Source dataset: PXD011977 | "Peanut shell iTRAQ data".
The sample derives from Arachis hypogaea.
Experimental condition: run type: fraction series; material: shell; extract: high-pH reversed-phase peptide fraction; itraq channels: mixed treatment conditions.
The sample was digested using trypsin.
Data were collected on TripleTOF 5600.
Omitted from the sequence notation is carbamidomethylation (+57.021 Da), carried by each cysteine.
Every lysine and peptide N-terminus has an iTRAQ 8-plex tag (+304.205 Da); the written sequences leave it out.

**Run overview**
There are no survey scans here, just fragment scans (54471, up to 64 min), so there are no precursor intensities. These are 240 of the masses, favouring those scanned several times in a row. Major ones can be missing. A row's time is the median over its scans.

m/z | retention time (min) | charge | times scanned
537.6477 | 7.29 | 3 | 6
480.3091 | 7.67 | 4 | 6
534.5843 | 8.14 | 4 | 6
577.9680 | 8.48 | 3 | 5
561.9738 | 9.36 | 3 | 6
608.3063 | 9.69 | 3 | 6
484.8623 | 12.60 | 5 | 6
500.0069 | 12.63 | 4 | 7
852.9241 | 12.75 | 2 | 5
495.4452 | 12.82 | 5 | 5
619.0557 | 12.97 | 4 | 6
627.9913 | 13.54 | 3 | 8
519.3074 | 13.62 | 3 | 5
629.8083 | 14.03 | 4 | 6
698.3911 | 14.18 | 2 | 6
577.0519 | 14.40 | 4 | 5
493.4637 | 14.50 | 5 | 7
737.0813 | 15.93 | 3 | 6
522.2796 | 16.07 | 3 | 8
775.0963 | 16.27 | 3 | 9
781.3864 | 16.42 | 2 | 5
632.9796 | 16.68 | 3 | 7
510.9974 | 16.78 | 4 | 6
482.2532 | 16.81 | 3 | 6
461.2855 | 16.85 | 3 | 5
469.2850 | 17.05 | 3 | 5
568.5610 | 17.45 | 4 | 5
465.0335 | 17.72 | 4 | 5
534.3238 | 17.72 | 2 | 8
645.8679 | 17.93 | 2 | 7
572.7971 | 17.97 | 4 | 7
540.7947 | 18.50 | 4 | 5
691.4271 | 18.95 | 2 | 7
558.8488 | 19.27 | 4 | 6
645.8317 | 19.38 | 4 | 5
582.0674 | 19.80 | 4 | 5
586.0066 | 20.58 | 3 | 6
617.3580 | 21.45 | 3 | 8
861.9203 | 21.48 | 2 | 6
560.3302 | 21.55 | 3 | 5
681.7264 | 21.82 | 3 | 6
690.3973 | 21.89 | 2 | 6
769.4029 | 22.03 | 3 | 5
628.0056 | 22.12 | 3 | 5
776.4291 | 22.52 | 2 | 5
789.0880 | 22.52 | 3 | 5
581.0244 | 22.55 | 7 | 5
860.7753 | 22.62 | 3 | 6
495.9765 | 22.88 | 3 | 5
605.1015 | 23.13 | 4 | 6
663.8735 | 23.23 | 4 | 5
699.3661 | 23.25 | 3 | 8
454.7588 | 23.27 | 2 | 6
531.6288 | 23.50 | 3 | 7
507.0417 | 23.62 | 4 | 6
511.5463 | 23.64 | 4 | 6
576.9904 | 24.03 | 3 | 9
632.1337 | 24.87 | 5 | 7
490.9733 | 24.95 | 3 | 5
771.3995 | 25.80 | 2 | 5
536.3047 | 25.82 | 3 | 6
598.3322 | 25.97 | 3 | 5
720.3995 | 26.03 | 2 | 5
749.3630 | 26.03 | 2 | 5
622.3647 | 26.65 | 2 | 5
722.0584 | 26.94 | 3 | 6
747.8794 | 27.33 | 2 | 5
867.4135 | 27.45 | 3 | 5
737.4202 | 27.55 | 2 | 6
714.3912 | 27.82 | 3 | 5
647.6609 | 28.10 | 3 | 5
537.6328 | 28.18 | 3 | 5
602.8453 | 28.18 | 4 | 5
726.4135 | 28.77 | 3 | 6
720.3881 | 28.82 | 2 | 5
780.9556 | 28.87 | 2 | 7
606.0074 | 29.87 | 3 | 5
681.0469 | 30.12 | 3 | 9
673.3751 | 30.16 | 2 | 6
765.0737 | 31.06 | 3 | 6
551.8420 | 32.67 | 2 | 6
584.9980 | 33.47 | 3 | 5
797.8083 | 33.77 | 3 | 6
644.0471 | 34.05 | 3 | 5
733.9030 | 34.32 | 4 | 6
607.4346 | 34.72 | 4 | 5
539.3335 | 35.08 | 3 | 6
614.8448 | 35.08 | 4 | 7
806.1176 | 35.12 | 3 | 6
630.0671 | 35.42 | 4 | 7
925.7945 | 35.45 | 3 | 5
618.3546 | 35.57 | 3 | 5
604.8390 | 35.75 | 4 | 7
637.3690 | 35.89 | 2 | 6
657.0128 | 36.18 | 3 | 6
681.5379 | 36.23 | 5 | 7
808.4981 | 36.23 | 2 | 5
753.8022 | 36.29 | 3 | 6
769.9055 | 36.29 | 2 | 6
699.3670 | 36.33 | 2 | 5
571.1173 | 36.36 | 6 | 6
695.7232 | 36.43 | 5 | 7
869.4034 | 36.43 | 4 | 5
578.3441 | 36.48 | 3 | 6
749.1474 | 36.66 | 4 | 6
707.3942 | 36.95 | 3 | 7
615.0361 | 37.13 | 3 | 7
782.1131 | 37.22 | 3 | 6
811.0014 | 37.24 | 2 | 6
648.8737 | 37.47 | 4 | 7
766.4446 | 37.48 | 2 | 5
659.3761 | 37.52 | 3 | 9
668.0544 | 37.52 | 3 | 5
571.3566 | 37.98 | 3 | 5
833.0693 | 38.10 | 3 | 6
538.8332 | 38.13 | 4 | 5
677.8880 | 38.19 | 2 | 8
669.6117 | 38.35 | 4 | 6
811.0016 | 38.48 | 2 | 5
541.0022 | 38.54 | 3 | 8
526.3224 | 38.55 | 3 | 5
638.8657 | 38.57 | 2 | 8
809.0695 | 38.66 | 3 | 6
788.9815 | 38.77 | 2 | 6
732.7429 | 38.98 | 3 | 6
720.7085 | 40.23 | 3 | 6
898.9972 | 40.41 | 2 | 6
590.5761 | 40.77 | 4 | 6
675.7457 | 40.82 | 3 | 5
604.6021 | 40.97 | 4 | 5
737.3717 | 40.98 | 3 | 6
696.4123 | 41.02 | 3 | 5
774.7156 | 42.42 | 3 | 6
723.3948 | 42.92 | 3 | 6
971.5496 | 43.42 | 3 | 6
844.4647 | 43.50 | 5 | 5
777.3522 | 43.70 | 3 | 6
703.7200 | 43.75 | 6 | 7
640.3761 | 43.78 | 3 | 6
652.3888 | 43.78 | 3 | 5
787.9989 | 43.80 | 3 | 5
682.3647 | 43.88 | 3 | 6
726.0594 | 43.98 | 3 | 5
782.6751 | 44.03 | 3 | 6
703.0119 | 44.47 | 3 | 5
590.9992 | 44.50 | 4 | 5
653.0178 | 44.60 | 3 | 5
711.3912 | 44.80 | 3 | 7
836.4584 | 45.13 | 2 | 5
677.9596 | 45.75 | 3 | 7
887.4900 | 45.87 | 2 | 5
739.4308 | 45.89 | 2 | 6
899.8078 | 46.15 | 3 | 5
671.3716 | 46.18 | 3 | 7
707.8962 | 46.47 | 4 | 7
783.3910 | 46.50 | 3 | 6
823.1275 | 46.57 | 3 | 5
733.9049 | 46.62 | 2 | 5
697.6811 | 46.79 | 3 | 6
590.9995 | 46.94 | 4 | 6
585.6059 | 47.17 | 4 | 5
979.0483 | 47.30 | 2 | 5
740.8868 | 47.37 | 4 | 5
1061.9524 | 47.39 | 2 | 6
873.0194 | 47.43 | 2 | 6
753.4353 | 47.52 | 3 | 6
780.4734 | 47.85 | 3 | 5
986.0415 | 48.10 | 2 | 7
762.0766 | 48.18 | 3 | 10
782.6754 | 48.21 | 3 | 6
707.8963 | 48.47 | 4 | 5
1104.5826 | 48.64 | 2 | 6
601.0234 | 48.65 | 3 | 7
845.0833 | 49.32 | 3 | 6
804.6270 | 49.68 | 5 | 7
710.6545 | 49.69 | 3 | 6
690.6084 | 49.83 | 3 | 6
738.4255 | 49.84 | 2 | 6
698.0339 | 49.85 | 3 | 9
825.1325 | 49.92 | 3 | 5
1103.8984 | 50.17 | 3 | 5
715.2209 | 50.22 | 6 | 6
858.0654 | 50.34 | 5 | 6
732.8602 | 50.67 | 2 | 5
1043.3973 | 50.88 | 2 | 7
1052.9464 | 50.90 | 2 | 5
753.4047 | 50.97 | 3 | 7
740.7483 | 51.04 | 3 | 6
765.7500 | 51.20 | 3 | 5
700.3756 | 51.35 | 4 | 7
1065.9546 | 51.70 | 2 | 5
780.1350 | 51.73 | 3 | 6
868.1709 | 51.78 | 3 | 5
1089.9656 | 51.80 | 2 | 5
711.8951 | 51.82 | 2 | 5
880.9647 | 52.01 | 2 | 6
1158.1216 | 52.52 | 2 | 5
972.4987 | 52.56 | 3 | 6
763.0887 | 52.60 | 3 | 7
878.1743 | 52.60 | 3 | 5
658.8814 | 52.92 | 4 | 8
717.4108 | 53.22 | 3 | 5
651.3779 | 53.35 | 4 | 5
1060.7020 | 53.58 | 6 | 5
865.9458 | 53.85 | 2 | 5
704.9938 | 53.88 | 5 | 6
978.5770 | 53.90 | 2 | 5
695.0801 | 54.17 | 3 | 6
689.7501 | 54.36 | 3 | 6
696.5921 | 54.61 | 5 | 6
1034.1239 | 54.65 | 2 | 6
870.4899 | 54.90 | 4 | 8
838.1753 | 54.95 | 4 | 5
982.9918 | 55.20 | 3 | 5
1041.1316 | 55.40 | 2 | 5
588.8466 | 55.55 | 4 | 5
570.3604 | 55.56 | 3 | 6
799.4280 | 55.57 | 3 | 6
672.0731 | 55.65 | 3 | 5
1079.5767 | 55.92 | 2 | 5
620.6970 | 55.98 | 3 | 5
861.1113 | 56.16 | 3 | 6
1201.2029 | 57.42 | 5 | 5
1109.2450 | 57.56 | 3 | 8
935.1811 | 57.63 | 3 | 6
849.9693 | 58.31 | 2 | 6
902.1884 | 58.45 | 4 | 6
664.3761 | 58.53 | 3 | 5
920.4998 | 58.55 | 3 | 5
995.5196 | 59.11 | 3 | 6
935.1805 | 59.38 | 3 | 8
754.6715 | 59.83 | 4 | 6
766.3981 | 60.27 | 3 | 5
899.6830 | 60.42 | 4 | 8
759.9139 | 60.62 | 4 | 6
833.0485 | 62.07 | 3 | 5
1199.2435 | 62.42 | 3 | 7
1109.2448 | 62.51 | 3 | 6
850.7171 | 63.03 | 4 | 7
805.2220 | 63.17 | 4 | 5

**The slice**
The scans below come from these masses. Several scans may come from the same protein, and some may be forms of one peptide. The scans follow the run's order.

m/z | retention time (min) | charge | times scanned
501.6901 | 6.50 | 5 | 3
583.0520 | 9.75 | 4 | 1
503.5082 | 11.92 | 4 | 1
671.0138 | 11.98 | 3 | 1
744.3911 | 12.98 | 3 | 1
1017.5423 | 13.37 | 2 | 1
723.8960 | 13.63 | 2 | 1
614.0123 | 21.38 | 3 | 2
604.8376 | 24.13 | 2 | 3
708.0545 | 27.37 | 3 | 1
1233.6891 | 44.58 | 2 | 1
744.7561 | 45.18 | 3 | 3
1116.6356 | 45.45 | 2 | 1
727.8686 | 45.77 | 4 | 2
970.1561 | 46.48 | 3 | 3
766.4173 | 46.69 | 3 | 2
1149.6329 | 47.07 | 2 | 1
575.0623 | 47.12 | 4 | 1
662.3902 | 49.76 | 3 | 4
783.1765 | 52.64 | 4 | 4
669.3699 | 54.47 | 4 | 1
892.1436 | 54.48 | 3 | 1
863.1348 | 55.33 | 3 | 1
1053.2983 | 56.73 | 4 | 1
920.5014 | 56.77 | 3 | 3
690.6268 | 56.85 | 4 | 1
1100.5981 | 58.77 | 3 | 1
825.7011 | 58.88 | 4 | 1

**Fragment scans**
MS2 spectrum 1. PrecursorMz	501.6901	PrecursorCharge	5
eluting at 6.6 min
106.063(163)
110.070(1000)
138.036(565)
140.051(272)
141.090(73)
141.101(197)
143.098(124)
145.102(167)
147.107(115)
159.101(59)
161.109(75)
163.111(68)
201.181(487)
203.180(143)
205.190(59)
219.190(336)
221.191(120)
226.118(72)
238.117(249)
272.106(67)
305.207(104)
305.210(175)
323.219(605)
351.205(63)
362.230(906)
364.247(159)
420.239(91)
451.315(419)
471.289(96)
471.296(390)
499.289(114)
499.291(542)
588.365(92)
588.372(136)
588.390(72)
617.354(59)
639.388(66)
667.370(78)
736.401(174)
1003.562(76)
Marked peaks: 362.230 is b1, 451.315 is y1, 736.401 is y10 2+
Best hit: GQLRCIGATTLEEYRK selected as M+1 [very low]
Source protein: Chaperone protein ClpB1 (Ahy_A01g000191, A0A445EJN5), if the peptide is right

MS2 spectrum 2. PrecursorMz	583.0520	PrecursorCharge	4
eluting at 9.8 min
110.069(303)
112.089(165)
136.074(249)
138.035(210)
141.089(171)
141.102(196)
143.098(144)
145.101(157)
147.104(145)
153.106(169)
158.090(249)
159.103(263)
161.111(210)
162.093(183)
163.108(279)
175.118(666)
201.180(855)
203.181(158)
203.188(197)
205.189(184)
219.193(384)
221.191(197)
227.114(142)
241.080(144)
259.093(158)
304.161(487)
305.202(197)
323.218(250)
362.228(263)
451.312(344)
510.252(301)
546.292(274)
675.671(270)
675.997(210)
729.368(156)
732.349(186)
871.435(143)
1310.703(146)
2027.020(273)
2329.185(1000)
Marked peaks: 158.090 is y1-NH3, 175.118 is y1, 304.161 is y2, 362.228 is b1, 510.252 is y8 2+, 546.292 is y4, 732.349 is y6, 871.435 is y7-NH3, 1310.703 is b6, 2329.185 is p
Best hit: GKEEEEMRGEIEER [high]
Source protein: Histone-binding protein RBBP4-like N-terminal domain-containing protein (Ahy_A03g010403, A0A445DM15)

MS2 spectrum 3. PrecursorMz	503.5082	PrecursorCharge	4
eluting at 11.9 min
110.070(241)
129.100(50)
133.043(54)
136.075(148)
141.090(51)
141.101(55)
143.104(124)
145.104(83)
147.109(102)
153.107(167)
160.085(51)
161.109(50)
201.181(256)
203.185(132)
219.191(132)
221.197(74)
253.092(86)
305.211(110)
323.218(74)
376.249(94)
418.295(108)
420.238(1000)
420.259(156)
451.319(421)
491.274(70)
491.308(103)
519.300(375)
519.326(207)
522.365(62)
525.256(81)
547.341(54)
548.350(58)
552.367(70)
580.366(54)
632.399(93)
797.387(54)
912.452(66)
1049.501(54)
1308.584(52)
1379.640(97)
Marked peaks: 110.070 is Imm-H, 133.043 is Imm-C(cam), 253.092 is int(HD), 305.211 is intact tag, 420.238 is b1, 451.319 is y1, 491.308 is a2, 519.300 is b2, 525.256 is y6 2+, 580.366 is y2, 632.399 is b3, 912.452 is y5, 1049.501 is y6, 1308.584 is y8, 1379.640 is y9
Best hit: DVLACVHDGCEK [very high]
Source protein: Purple acid phosphatase (Ahy_A08g041228, A0A445C231)

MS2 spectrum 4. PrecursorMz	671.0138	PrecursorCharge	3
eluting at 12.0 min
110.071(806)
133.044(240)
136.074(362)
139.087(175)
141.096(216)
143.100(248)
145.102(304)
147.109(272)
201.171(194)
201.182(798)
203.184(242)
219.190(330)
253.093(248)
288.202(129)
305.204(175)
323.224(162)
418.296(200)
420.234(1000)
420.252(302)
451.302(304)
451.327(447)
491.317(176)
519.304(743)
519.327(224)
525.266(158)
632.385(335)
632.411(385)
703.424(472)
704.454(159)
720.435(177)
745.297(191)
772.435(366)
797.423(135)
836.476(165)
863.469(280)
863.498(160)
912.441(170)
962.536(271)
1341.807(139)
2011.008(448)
The same neutral mass as scan 3, in a different charge state and at about the same time. Recurring here: that scan's b1, b2, b3, y1 and y5.
Marked peaks: 110.071 is Imm-H, 133.044 is Imm-C(cam), 420.234 is b1, 451.327 is y1, 491.317 is a2, 519.304 is b2, 632.385 is b3, 703.424 is b4, 797.423 is y4, 863.469 is b5, 912.441 is y5, 962.536 is b6
Best hit: DVLACVHDGCEK [very high]
Source protein: Purple acid phosphatase (Ahy_A08g041228, A0A445C231)

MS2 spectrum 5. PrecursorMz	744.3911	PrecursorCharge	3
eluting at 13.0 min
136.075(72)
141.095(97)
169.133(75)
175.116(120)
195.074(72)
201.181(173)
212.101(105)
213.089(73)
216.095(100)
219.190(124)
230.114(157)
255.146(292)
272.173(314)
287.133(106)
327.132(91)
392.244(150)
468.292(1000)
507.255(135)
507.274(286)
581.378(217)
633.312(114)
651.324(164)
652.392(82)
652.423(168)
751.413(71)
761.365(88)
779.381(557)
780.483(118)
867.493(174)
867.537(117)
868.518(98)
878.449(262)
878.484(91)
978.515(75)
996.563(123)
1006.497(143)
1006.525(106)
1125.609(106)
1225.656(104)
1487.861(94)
Marked peaks: 175.116 is y1, 212.101 is int(QT-H2O), 230.114 is int(QT), 255.146 is y2-NH3, 272.173 is y2, 287.133 is int(SQA), 392.244 is b1, 468.292 is y4, 507.274 is b2, 581.378 is y5, 633.312 is b4-H2O, 651.324 is b4, 652.423 is y6, 761.365 is b5-H2O, 779.381 is b5, 780.483 is y7, 867.493 is y8, 878.449 is b6, 978.515 is a7, 996.563 is y9, 1006.497 is b7, 1225.656 is y11
Best hit: SN[Deamidated]GSQVQTQESQAIPVPR [very high]
Source protein: Lysine-specific demethylase (Ahy_B09g099680, A0A444XUG9)

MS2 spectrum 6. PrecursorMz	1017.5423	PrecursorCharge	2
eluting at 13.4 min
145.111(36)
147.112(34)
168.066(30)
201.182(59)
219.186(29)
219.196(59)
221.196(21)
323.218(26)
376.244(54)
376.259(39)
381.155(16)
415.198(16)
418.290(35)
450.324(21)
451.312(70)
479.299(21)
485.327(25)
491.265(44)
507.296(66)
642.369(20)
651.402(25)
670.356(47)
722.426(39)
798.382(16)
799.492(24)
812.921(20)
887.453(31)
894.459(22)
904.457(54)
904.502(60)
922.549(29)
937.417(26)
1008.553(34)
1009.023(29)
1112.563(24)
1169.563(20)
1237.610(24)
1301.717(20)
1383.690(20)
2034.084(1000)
Marked peaks: 376.244 is b1, 451.312 is y1, 479.299 is a2, 507.296 is b2, 642.369 is a3, 651.402 is y3, 670.356 is b3, 722.426 is y4, 922.549 is y6, 1008.553 is p-H2O 2+, 1009.023 is p-NH3 2+, 1383.690 is b10, 2034.084 is p
Best hit: AMYQANETVAAEK [very high]
Source protein: Pentacotripeptide-repeat region of PRORP domain-containing protein (Ahy_A05g024234, A0A445D5P2)

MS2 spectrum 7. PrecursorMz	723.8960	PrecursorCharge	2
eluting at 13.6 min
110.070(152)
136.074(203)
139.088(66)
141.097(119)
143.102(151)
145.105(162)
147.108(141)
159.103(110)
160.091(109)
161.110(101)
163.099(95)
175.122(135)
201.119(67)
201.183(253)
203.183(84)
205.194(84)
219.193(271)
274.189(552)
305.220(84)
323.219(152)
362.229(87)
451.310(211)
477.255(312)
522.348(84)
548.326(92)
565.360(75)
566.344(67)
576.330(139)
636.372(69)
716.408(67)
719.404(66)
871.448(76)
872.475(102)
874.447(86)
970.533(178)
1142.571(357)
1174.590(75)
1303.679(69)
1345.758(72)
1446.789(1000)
Marked peaks: 175.122 is y1, 274.189 is y2, 362.229 is b1, 477.255 is b2, 548.326 is a3, 576.330 is b3, 871.448 is y8, 874.447 is b6, 970.533 is y9
Best hit: GDVPSNLADVR [very high]
Source protein: Chaperone protein ClpB1 (Ahy_A01g000191, A0A445EJN5)

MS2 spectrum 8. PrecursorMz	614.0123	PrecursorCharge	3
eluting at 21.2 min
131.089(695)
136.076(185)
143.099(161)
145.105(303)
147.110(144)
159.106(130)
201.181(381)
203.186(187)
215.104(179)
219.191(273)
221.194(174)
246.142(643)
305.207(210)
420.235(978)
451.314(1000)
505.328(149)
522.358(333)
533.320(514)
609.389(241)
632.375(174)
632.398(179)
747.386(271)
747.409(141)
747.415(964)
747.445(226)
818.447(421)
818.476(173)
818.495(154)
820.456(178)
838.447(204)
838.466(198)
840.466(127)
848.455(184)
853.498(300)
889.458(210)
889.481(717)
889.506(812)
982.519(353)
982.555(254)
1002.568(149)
Marked peaks: 420.235 is b1, 451.314 is y1, 505.328 is a2, 522.358 is y2, 533.320 is b2, 609.389 is y3, 632.398 is b3, 747.415 is b4, 818.447 is b5, 820.456 is y5-H2O, 838.466 is y5, 889.506 is b6, 1002.568 is b7
Best hit: DIVDAAINDSAK [very high]
Source protein: acetate--CoA ligase (Ahy_A06g029363, A0A445CT72)

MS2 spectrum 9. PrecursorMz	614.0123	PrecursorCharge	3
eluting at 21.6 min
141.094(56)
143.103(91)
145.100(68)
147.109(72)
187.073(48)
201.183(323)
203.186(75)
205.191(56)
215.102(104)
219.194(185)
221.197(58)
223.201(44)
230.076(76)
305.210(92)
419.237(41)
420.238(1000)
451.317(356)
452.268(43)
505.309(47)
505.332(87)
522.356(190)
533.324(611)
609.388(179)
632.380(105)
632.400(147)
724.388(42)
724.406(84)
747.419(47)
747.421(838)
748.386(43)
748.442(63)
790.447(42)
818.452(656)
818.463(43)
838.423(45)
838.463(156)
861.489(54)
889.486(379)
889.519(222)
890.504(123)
Same precursor as scan 8 and at about the same time. Recurring here: scan 8's b3, b4, b5, b6, y1, y2, y3 and y5.
Marked peaks: 187.073 is int(DA), 215.102 is int(VD), 230.076 is int(ND), 305.210 is intact tag, 420.238 is b1, 451.317 is y1, 505.332 is a2, 522.356 is y2, 533.324 is b2, 609.388 is y3, 632.400 is b3, 724.406 is y4, 747.419 is b4, 818.452 is b5, 838.463 is y5, 889.486 is b6
Best hit: DIVDAAINDSAK [very high]
Source protein: acetate--CoA ligase (Ahy_A06g029363, A0A445CT72)

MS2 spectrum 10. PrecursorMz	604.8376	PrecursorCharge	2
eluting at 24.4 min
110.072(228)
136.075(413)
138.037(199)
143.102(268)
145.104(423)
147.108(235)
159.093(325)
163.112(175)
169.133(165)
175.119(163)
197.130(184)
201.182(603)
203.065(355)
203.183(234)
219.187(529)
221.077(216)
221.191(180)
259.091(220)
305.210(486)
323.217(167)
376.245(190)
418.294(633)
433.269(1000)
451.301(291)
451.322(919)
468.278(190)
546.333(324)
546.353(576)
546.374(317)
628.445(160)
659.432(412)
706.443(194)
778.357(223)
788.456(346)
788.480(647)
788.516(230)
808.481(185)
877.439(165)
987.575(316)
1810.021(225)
Marked peaks: 203.065 is y2-H2O, 221.077 is y2, 305.210 is intact tag, 433.269 is b1, 546.353 is b2, 659.432 is b3, 788.480 is b4
Best hit: QLIELSDS [very high]
Source protein: a variant or close relative of acetate--CoA ligase (Ahy_A06g029363, A0A445CT72)

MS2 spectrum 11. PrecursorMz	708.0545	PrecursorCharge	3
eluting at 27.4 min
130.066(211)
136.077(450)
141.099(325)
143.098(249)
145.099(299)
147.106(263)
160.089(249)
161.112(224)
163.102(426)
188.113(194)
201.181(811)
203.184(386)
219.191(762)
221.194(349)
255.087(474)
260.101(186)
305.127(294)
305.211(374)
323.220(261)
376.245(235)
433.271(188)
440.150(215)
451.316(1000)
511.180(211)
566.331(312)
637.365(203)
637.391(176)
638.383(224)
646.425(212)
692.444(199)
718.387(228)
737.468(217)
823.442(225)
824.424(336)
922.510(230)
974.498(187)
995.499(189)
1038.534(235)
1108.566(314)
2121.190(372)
Marked peaks: 136.077 is Imm-Y, 305.211 is intact tag, 451.316 is y1
Best hit: VLQGSVETQFDYK [low]
Source protein: Transposase MuDR plant domain-containing protein (Ahy_B04g070852, A0A444ZJB1), if the peptide is right

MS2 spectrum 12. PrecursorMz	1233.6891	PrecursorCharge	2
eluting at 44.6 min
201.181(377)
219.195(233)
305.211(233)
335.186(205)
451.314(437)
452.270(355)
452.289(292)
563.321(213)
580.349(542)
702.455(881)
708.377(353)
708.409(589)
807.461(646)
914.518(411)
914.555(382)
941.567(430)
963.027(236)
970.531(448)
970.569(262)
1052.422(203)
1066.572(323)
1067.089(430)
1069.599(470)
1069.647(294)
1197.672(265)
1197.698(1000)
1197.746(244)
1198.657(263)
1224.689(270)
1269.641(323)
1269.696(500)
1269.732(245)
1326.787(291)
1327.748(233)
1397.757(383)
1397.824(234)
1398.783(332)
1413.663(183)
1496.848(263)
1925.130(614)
Marked peaks: 305.211 is intact tag, 452.289 is b1, 563.321 is b2-NH3, 580.349 is b2, 702.455 is y6, 708.409 is b3, 807.461 is b4, 914.518 is y8, 970.531 is b5, 1069.599 is b6, 1197.672 is y11, 1224.689 is p-H2O 2+, 1269.696 is b8, 1397.757 is y13, 1496.848 is y14
Best hit: FQQVYVAEPSVPDTISILR [very high]
Source protein: Chaperone protein ClpB1 (Ahy_A01g000191, A0A445EJN5)

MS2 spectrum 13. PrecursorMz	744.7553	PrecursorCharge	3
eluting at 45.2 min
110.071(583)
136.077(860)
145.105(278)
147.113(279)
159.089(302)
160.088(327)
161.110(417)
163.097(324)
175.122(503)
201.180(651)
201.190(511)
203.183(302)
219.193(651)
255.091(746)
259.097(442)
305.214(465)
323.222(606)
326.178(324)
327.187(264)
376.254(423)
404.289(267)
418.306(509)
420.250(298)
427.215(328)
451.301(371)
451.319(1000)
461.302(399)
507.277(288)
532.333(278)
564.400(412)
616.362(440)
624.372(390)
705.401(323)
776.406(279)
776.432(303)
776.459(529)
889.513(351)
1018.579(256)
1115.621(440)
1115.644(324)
Marked peaks: 175.122 is y1, 305.214 is intact tag, 418.306 is b1, 616.362 is b3-H2O, 705.401 is b4, 776.459 is b5, 889.513 is b6, 1018.579 is y9, 1115.621 is y10
Best hit: LESAAIVEPPVNFIVSSR [high]
Source protein: Proteasome activator subunit 4 (Ahy_A01g004510, A0A445EW91)

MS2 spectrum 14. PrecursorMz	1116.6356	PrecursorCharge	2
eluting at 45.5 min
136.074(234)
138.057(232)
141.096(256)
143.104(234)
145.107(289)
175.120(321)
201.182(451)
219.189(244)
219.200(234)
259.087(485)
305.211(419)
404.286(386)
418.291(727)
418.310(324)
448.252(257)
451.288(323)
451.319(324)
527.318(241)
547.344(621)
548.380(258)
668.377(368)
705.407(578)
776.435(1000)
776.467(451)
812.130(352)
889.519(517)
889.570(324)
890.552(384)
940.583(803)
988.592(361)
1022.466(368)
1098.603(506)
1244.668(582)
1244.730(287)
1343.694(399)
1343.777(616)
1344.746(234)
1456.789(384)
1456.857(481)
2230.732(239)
The same neutral mass as scan 13, in a different charge state and at about the same time. Shared peaks include scan 13's b4, b6 and y1.
Marked peaks: 175.120 is y1, 305.211 is intact tag, 418.291 is b1, 448.252 is y4, 547.344 is b2, 668.377 is int(PPVNFI), 705.407 is b4, 776.435 is b5, 889.519 is b6, 988.592 is b7, 1098.603 is y10-NH3, 1244.668 is y11, 1456.789 is y13
Best hit: LESAAIVEPPVNFIVSSR [high]
Source protein: Proteasome activator subunit 4 (Ahy_A01g004510, A0A445EW91)

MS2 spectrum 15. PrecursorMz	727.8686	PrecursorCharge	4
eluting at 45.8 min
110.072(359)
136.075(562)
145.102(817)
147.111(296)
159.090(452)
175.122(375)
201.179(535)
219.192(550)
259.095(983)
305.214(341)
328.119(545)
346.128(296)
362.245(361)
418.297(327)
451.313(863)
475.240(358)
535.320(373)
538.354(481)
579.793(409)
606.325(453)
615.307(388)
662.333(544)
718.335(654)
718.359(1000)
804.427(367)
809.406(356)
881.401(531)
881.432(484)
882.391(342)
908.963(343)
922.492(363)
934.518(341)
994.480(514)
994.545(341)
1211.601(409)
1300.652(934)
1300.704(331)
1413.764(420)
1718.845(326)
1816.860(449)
Marked peaks: 110.072 is Imm-H, 136.075 is Imm-Y, 159.090 is Imm-W, 175.122 is y1, 475.240 is y4, 535.320 is b2, 579.793 is b9 2+, 615.307 is b10 2+, 718.335 is y6, 881.401 is y7, 994.480 is y8, 1211.601 is b10-H2O, 1300.652 is b11, 1413.764 is b12
Best hit: MVAAGAEHSAAITEDGVLYGWGWGR [high]
Source protein: RCC1-like domain-containing protein (Ahy_B03g063750, A0A444ZXX3)

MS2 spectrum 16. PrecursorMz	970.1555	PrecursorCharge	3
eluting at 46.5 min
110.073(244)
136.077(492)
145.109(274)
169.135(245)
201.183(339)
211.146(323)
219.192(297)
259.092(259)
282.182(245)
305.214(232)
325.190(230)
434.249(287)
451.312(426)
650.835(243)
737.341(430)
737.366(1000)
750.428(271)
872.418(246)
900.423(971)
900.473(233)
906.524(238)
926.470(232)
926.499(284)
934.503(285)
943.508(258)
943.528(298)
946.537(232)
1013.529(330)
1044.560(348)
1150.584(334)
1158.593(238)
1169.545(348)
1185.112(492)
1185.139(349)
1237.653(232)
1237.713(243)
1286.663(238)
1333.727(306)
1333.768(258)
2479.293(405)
Marked peaks: 110.073 is Imm-H, 136.077 is Imm-Y, 305.214 is intact tag, 650.835 is b11 2+, 934.503 is b7, 1150.584 is y10, 1158.593 is b9
Best hit: MVAAGAEHSAAITEDGVLYGWGWGR [low]
Source protein: RCC1-like domain-containing protein (Ahy_B03g063750, A0A444ZXX3), if the peptide is right

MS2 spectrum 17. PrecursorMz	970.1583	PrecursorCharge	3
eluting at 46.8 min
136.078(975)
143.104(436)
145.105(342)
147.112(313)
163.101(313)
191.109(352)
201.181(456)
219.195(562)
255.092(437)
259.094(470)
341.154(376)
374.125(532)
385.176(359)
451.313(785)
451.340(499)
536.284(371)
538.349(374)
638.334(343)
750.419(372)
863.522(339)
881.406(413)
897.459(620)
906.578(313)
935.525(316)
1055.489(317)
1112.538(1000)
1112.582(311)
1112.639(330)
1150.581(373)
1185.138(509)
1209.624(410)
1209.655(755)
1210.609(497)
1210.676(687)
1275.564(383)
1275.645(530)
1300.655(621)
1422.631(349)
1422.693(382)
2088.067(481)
Marked peaks: 136.078 is Imm-Y, 536.284 is b8 2+, 881.406 is y7, 1150.581 is y10, 1300.655 is b11
Best hit: MVAAGAEHSAAITEDGVLYGWGWGR [low]
Source protein: RCC1-like domain-containing protein (Ahy_B03g063750, A0A444ZXX3), if the peptide is right

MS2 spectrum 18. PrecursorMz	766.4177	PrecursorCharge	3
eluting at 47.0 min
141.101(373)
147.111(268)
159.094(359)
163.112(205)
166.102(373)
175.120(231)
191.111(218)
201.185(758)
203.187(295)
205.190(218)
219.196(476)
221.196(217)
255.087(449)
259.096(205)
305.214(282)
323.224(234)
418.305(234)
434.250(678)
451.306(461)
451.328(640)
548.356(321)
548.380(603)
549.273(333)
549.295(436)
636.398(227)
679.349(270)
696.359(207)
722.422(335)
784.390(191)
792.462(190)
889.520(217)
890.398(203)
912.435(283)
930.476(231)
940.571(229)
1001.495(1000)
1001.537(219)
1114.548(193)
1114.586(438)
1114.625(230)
Marked peaks: 305.214 is intact tag, 434.250 is b1, 451.328 is y1, 548.380 is y2, 549.273 is b2, 696.359 is b3, 722.422 is y4, 912.435 is b5-H2O, 930.476 is b5, 1001.495 is b6, 1114.586 is b7
Best hit: EDFSFALFSGGLSSPK [high]
Source protein: Purple acid phosphatase (Ahy_A08g041228, A0A445C231)

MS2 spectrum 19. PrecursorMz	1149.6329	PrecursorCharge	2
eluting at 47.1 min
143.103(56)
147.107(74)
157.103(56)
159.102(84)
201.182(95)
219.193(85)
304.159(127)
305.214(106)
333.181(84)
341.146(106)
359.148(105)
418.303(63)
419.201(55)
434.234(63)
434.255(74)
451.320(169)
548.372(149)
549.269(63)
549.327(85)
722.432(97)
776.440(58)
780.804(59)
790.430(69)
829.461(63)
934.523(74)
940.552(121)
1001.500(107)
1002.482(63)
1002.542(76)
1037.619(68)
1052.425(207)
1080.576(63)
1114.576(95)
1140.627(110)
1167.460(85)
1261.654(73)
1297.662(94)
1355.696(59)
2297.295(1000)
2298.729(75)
Marked peaks: 305.214 is intact tag, 434.255 is b1, 451.320 is y1, 548.372 is y2, 722.432 is y4, 1001.500 is b6, 1114.576 is b7, 1261.654 is b8
Best hit: EDFSFALFSGGLSSPK selected as M+1 [high]
Source protein: Purple acid phosphatase (Ahy_A08g041228, A0A445C231)

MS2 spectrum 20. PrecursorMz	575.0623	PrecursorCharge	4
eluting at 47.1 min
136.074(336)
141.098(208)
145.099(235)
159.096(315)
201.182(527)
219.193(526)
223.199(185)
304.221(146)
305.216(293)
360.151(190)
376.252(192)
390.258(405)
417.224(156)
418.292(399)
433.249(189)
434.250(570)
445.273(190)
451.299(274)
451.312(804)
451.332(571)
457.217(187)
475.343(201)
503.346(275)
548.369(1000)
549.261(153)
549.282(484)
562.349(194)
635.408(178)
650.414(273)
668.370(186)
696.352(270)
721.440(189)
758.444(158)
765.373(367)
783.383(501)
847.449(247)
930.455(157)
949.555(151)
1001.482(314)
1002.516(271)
Same neutral mass as scan 18, in a different charge state and at about the same time. The peaks in common include scan 18's b1, b2, b3, b5, b6 and y2.
Marked peaks: 434.250 is b1, 451.312 is y1, 548.369 is y2, 549.282 is b2, 635.408 is y3, 696.352 is b3, 765.373 is b4-H2O, 783.383 is b4, 930.455 is b5, 949.555 is y7, 1001.482 is b6
Best hit: EDFSFALFSGGLSSPK [very high]
Source protein: Purple acid phosphatase (Ahy_A08g041228, A0A445C231)

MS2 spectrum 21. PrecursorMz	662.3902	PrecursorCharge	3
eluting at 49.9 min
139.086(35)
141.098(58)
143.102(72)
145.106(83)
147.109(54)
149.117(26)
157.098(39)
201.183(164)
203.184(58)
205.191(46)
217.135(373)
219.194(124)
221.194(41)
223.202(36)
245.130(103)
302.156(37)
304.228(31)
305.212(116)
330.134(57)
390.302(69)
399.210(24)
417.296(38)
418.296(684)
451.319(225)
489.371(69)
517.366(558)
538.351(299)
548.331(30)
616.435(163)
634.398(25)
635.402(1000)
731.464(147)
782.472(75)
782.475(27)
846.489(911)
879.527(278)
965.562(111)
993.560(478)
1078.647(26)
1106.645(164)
Marked peaks: 217.135 is int(PF-CO), 245.130 is int(PF), 305.212 is intact tag, 390.302 is a1, 418.296 is b1, 451.319 is y1, 489.371 is a2, 517.366 is b2, 538.351 is y2, 616.435 is b3, 635.402 is y3, 731.464 is b4, 782.472 is y4, 846.489 is b5, 879.527 is y5, 965.562 is a6, 993.560 is b6, 1078.647 is a7, 1106.645 is b7
Best hit: LVVDDFLPFPSK [very high]
Source protein: UTP--glucose-1-phosphate uridylyltransferase (Ahy_A03g011249, A0A445DQ58)

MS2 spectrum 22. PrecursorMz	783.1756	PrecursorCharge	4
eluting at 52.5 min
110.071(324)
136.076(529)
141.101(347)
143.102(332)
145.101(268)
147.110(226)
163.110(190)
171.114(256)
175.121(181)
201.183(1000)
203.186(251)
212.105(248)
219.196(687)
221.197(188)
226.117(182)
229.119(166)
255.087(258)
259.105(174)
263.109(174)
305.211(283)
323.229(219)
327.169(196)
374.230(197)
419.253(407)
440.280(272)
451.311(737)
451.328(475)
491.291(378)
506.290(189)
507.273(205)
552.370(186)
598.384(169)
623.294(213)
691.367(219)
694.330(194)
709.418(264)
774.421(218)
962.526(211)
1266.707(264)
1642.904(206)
Marked peaks: none
Best hit: unidentified

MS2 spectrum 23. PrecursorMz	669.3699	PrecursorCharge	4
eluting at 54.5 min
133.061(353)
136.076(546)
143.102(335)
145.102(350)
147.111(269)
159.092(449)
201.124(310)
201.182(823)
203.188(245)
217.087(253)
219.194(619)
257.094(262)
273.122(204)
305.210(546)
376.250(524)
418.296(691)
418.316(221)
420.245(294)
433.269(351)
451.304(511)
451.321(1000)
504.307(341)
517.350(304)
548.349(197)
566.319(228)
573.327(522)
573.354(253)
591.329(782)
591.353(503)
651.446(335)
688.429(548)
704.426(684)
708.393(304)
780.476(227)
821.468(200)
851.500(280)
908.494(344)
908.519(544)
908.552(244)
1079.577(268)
Marked peaks: 376.250 is b1, 433.269 is b2, 451.321 is y1, 504.307 is b3, 573.327 is b4-H2O, 591.329 is b4, 651.446 is y3, 704.426 is b5, 780.476 is y4, 851.500 is b6, 908.519 is b7
Best hit: AGASLFGIADLNMLSEESLK [very high]
Source protein: Peptidase S9 prolyl oligopeptidase catalytic domain-containing protein (Ahy_B01g052352, A0A445AP73)

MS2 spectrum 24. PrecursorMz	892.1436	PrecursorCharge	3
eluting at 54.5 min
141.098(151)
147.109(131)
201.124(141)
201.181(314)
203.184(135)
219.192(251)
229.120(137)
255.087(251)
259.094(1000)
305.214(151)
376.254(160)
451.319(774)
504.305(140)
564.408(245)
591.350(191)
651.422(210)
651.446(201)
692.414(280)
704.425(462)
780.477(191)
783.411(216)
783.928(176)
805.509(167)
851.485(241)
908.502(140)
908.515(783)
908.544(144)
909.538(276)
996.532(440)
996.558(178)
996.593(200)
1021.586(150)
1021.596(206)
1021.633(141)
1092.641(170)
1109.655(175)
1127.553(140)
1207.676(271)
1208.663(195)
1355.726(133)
The same neutral mass as scan 23, in a different charge state and at about the same time. The peaks in common include that scan's b1, b3, b5, b6, b7, y1, y3 and y4.
Marked peaks: 201.124 is int(SL), 229.120 is int(DL), 259.094 is int(EE), 305.214 is intact tag, 376.254 is b1, 451.319 is y1, 504.305 is b3, 564.408 is y2, 591.350 is b4, 651.446 is y3, 704.425 is b5, 780.477 is y4, 783.411 is y11-NH3 2+, 851.485 is b6, 908.515 is b7, 909.538 is y5, 996.558 is y6, 1021.596 is b8, 1092.641 is b9, 1109.655 is y7, 1207.676 is b10
Best hit: AGASLFGIADLNMLSEESLK [high]
Source protein: Peptidase S9 prolyl oligopeptidase catalytic domain-containing protein (Ahy_B01g052352, A0A445AP73)

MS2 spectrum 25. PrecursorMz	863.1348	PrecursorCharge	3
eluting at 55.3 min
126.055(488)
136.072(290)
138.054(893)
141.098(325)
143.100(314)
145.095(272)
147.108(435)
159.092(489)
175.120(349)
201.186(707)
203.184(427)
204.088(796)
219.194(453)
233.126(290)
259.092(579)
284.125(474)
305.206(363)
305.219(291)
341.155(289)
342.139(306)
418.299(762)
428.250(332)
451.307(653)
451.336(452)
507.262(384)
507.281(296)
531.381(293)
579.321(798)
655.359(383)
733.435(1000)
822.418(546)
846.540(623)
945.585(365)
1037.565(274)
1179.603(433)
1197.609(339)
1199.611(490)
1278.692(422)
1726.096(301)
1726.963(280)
Marked peaks: 175.120 is y1, 428.250 is int(LVQS), 507.262 is b2, 579.321 is y5, 733.435 is b4, 822.418 is y7, 846.540 is b5, 945.585 is b6, 1199.611 is y10
Best hit: SDLLLVQSDLYTLQDGFVTR [high]
Source protein: UTP--glucose-1-phosphate uridylyltransferase (Ahy_A03g011249, A0A445DQ58)

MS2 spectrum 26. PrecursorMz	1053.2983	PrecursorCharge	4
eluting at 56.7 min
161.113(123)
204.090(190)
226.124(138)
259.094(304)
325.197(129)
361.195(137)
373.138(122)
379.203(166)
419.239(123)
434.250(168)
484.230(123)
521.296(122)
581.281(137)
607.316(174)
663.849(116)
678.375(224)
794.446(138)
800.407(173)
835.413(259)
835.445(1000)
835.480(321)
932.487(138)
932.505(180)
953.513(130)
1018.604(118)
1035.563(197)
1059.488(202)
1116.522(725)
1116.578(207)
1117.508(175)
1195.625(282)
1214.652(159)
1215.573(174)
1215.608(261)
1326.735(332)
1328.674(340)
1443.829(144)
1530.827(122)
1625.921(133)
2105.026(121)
Marked peaks: 419.239 is y3, 434.250 is b1, 521.296 is b2, 800.407 is y6, 835.445 is b5, 932.505 is b6, 1059.488 is y9, 1116.522 is y10, 1215.573 is y11, 1326.735 is b10-H2O, 1328.674 is y12, 1530.827 is b12, 1625.921 is b13-H2O
Best hit: ESSLNPPTTIVSIALGSNDVQEPQVLVGGSDFYAFPR selected as M+1 [moderate]; or ESSLNPPTTIVSIALGSN[Deamidated]DVQEPQVLVGGSDFYAFPR [very low]
Source protein: a variant or close relative of Peptidase S9 prolyl oligopeptidase catalytic domain-containing protein (Ahy_B01g052352, A0A445AP73)

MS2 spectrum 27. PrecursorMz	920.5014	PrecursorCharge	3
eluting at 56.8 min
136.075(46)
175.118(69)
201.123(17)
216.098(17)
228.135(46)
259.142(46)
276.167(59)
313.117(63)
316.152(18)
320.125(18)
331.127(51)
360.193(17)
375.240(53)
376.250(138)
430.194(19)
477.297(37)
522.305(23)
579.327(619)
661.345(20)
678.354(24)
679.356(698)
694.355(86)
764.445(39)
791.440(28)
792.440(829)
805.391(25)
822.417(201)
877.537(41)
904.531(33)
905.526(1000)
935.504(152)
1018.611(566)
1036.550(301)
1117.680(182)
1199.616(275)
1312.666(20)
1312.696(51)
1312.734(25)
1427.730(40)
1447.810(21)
Against scan 25, this peptide measures about 172.10 Da heavier. The peaks in common include that scan's y1, y5, y7 and y10. Moved by the same mass: that scan's b2 to 679.356 (b4 here), b4 to 905.526 (b6 here), b6 to 1117.680 (b8 here).
Marked peaks: 136.075 is Imm-Y, 175.118 is y1, 201.123 is int(VT), 216.098 is int(QS), 228.135 is int(VQ), 259.142 is y2-NH3, 276.167 is y2, 313.117 is int(QSD-H2O), 316.152 is int(SDL), 320.125 is int(DGF), 331.127 is int(QSD), 375.240 is y3, 376.250 is b1, 430.194 is int(VQSD), 477.297 is b2, 522.305 is y4, 579.327 is y5, 661.345 is b4-H2O, 679.356 is b4, 694.355 is y6, 764.445 is a5, 792.440 is b5, 805.391 is y7-NH3, 822.417 is y7, 877.537 is a6, 905.526 is b6, 935.504 is y8, 1018.611 is b7, 1036.550 is y9, 1117.680 is b8, 1199.616 is y10, 1312.696 is y11, 1427.730 is y12, 1447.810 is b11
Best hit: ATSDLLLVQSDLYTLQDGFVTR [very high]
Source protein: UTP--glucose-1-phosphate uridylyltransferase (Ahy_A03g011249, A0A445DQ58)

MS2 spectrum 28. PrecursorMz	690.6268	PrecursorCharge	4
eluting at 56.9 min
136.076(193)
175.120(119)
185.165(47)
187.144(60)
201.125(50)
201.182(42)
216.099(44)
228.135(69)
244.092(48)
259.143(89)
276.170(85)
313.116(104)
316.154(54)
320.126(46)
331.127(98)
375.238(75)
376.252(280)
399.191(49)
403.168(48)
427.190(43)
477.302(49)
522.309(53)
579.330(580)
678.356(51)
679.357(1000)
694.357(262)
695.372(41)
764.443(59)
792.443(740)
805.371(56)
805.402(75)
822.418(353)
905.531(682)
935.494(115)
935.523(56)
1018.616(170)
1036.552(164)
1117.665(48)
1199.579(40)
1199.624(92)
Same neutral mass as scan 27, at another charge and at about the same time. Shared peaks include that scan's y3, y4, y5, y6, y7, y8, y9 and y10.
Marked peaks: 136.076 is Imm-Y, 175.120 is y1, 201.125 is int(VT), 216.099 is int(QS), 228.135 is int(VQ), 244.092 is int(QD), 259.143 is y2-NH3, 276.170 is y2, 313.116 is int(QSD-H2O), 316.154 is int(SDL), 320.126 is int(DGF), 331.127 is int(QSD), 375.238 is y3, 376.252 is b1, 477.302 is b2, 522.309 is y4, 579.330 is y5, 679.357 is b4, 694.357 is y6, 792.443 is b5, 805.402 is y7-NH3, 822.418 is y7, 905.531 is b6, 935.494 is y8, 1018.616 is b7, 1036.552 is y9, 1199.624 is y10
Best hit: ATSDLLLVQSDLYTLQDGFVTR [very high]
Source protein: UTP--glucose-1-phosphate uridylyltransferase (Ahy_A03g011249, A0A445DQ58)

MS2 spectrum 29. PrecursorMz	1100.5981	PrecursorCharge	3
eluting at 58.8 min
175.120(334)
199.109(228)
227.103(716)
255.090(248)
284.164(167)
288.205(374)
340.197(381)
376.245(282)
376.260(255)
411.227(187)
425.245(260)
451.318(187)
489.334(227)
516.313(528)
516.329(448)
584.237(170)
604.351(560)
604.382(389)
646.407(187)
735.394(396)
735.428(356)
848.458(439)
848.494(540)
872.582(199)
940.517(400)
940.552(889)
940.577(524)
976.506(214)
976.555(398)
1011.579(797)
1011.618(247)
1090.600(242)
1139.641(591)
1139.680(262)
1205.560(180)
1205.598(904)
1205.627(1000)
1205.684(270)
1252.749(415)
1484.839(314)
Marked peaks: 175.120 is y1, 199.109 is int(PE-CO), 227.103 is int(PE), 288.205 is y2, 376.245 is b1, 411.227 is int(PELA), 425.245 is int(PLVD), 489.334 is b2, 516.313 is y4, 604.351 is b3, 735.394 is b4, 848.494 is b5, 940.552 is y8, 976.555 is b6, 1011.579 is y9, 1090.600 is b7, 1139.641 is y10, 1205.627 is b8, 1252.749 is y11, 1484.839 is y13
Best hit: ALDMIQNDPELASLTMIQAPLVDVEIR [very high]
Source protein: ArsA/GET3 Anion-transporting ATPase-like domain-containing protein (Ahy_B09g098931, A0A444XSM9)

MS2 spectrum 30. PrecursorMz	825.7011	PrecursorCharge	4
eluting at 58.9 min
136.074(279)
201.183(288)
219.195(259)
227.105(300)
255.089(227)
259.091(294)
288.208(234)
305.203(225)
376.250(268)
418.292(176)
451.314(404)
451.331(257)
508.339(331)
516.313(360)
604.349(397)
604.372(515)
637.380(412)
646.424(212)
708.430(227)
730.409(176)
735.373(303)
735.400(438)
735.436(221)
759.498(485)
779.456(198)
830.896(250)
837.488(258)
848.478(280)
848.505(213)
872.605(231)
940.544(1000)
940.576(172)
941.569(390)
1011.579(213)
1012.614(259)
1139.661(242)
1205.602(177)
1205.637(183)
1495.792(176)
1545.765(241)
The same neutral mass as scan 29, at another charge and at about the same time. Shared peaks include that scan's b4, b5, b8, y2, y4, y8, y9 and y10.
Marked peaks: 288.208 is y2, 376.250 is b1, 516.313 is y4, 604.372 is b3, 730.409 is y6, 735.400 is b4, 848.478 is b5, 940.544 is y8, 1011.579 is y9, 1139.661 is y10, 1205.602 is b8
Best hit: ALDMIQNDPELASLTMIQAPLVDVEIR [high]
Source protein: ArsA/GET3 Anion-transporting ATPase-like domain-containing protein (Ahy_B09g098931, A0A444XSM9)

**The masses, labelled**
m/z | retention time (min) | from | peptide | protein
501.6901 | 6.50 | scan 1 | GQLRCIGATTLEEYRK selected as M+1 (only a guess) | Chaperone protein ClpB1 (A0A445EJN5), if the peptide is right
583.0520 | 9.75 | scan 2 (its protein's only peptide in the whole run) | GKEEEEMRGEIEER | Histone-binding protein RBBP4-like N-terminal domain-containing protein (A0A445DM15) (rests on one peptide)
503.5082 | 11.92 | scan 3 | DVLACVHDGCEK | Purple acid phosphatase (A0A445C231)
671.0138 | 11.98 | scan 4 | DVLACVHDGCEK | Purple acid phosphatase (A0A445C231)
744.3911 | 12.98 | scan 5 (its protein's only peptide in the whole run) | SN[Deamidated]GSQVQTQESQAIPVPR | Lysine-specific demethylase (A0A444XUG9) (rests on one peptide)
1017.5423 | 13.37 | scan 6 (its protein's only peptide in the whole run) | AMYQANETVAAEK | Pentacotripeptide-repeat region of PRORP domain-containing protein (A0A445D5P2) (rests on one peptide)
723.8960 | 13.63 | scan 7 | GDVPSNLADVR | Chaperone protein ClpB1 (A0A445EJN5)
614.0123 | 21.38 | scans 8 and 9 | DIVDAAINDSAK | acetate--CoA ligase (A0A445CT72)
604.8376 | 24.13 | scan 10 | QLIELSDS | a variant or close relative of acetate--CoA ligase (A0A445CT72)
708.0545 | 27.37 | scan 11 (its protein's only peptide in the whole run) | VLQGSVETQFDYK (only a guess) | Transposase MuDR plant domain-containing protein (A0A444ZJB1), if the peptide is right (rests on one peptide)
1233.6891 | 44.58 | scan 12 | FQQVYVAEPSVPDTISILR | Chaperone protein ClpB1 (A0A445EJN5)
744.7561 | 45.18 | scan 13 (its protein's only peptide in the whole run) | LESAAIVEPPVNFIVSSR | Proteasome activator subunit 4 (A0A445EW91) (rests on one peptide)
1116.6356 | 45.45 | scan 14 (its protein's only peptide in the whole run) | LESAAIVEPPVNFIVSSR | Proteasome activator subunit 4 (A0A445EW91) (rests on one peptide)
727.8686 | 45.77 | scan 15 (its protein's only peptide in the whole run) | MVAAGAEHSAAITEDGVLYGWGWGR | RCC1-like domain-containing protein (A0A444ZXX3) (rests on one peptide)
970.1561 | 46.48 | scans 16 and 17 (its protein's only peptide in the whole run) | MVAAGAEHSAAITEDGVLYGWGWGR (uncertain) | RCC1-like domain-containing protein (A0A444ZXX3), if the peptide is right (rests on one peptide)
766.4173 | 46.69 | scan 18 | EDFSFALFSGGLSSPK | Purple acid phosphatase (A0A445C231)
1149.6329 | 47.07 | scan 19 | EDFSFALFSGGLSSPK selected as M+1 | Purple acid phosphatase (A0A445C231)
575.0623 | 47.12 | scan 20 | EDFSFALFSGGLSSPK | Purple acid phosphatase (A0A445C231)
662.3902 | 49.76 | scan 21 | LVVDDFLPFPSK | UTP--glucose-1-phosphate uridylyltransferase (A0A445DQ58)
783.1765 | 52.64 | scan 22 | not assigned | -
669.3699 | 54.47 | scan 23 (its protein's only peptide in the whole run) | AGASLFGIADLNMLSEESLK | Peptidase S9 prolyl oligopeptidase catalytic domain-containing protein (A0A445AP73) (rests on one peptide)
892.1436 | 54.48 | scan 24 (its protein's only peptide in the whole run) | AGASLFGIADLNMLSEESLK | Peptidase S9 prolyl oligopeptidase catalytic domain-containing protein (A0A445AP73) (rests on one peptide)
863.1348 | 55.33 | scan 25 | SDLLLVQSDLYTLQDGFVTR | UTP--glucose-1-phosphate uridylyltransferase (A0A445DQ58)
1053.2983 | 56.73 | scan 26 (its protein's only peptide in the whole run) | ESSLNPPTTIVSIALGSNDVQEPQVLVGGSDFYAFPR selected as M+1 (uncertain) | a variant or close relative of Peptidase S9 prolyl oligopeptidase catalytic domain-containing protein (A0A445AP73) (rests on one peptide)
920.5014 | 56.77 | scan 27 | ATSDLLLVQSDLYTLQDGFVTR | UTP--glucose-1-phosphate uridylyltransferase (A0A445DQ58)
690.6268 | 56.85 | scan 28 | ATSDLLLVQSDLYTLQDGFVTR | UTP--glucose-1-phosphate uridylyltransferase (A0A445DQ58)
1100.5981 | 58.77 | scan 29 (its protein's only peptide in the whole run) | ALDMIQNDPELASLTMIQAPLVDVEIR | ArsA/GET3 Anion-transporting ATPase-like domain-containing protein (A0A444XSM9) (rests on one peptide)
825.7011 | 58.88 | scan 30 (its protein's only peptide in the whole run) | ALDMIQNDPELASLTMIQAPLVDVEIR | ArsA/GET3 Anion-transporting ATPase-like domain-containing protein (A0A444XSM9) (rests on one peptide)

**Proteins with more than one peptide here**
- Scans 3, 4, 18, 19 and 20: 2 peptides of Purple acid phosphatase (Ahy_A08g041228, A0A445C231). These scans cover residues 156-171 and 614-625 of its 630 residues.
- Scans 7 and 12: 2 peptides of Chaperone protein ClpB1 (Ahy_A01g000191, A0A445EJN5). These scans cover residues 227-237 and 334-352 of its 910 residues. Scan 1 may belong here too.
- Scans 8, 9 and 10: 2 peptides of acetate--CoA ligase (Ahy_A06g029363, A0A445CT72) or of its close relatives.
- Scans 21, 25, 27 and 28: 3 peptides of UTP--glucose-1-phosphate uridylyltransferase (Ahy_A03g011249, A0A445DQ58). These scans cover residues 174-185 and 367-388 of its 475 residues.
- Scans 23, 24 and 26: 2 peptides of Peptidase S9 prolyl oligopeptidase catalytic domain-containing protein (Ahy_B01g052352, A0A445AP73) or of its close relatives.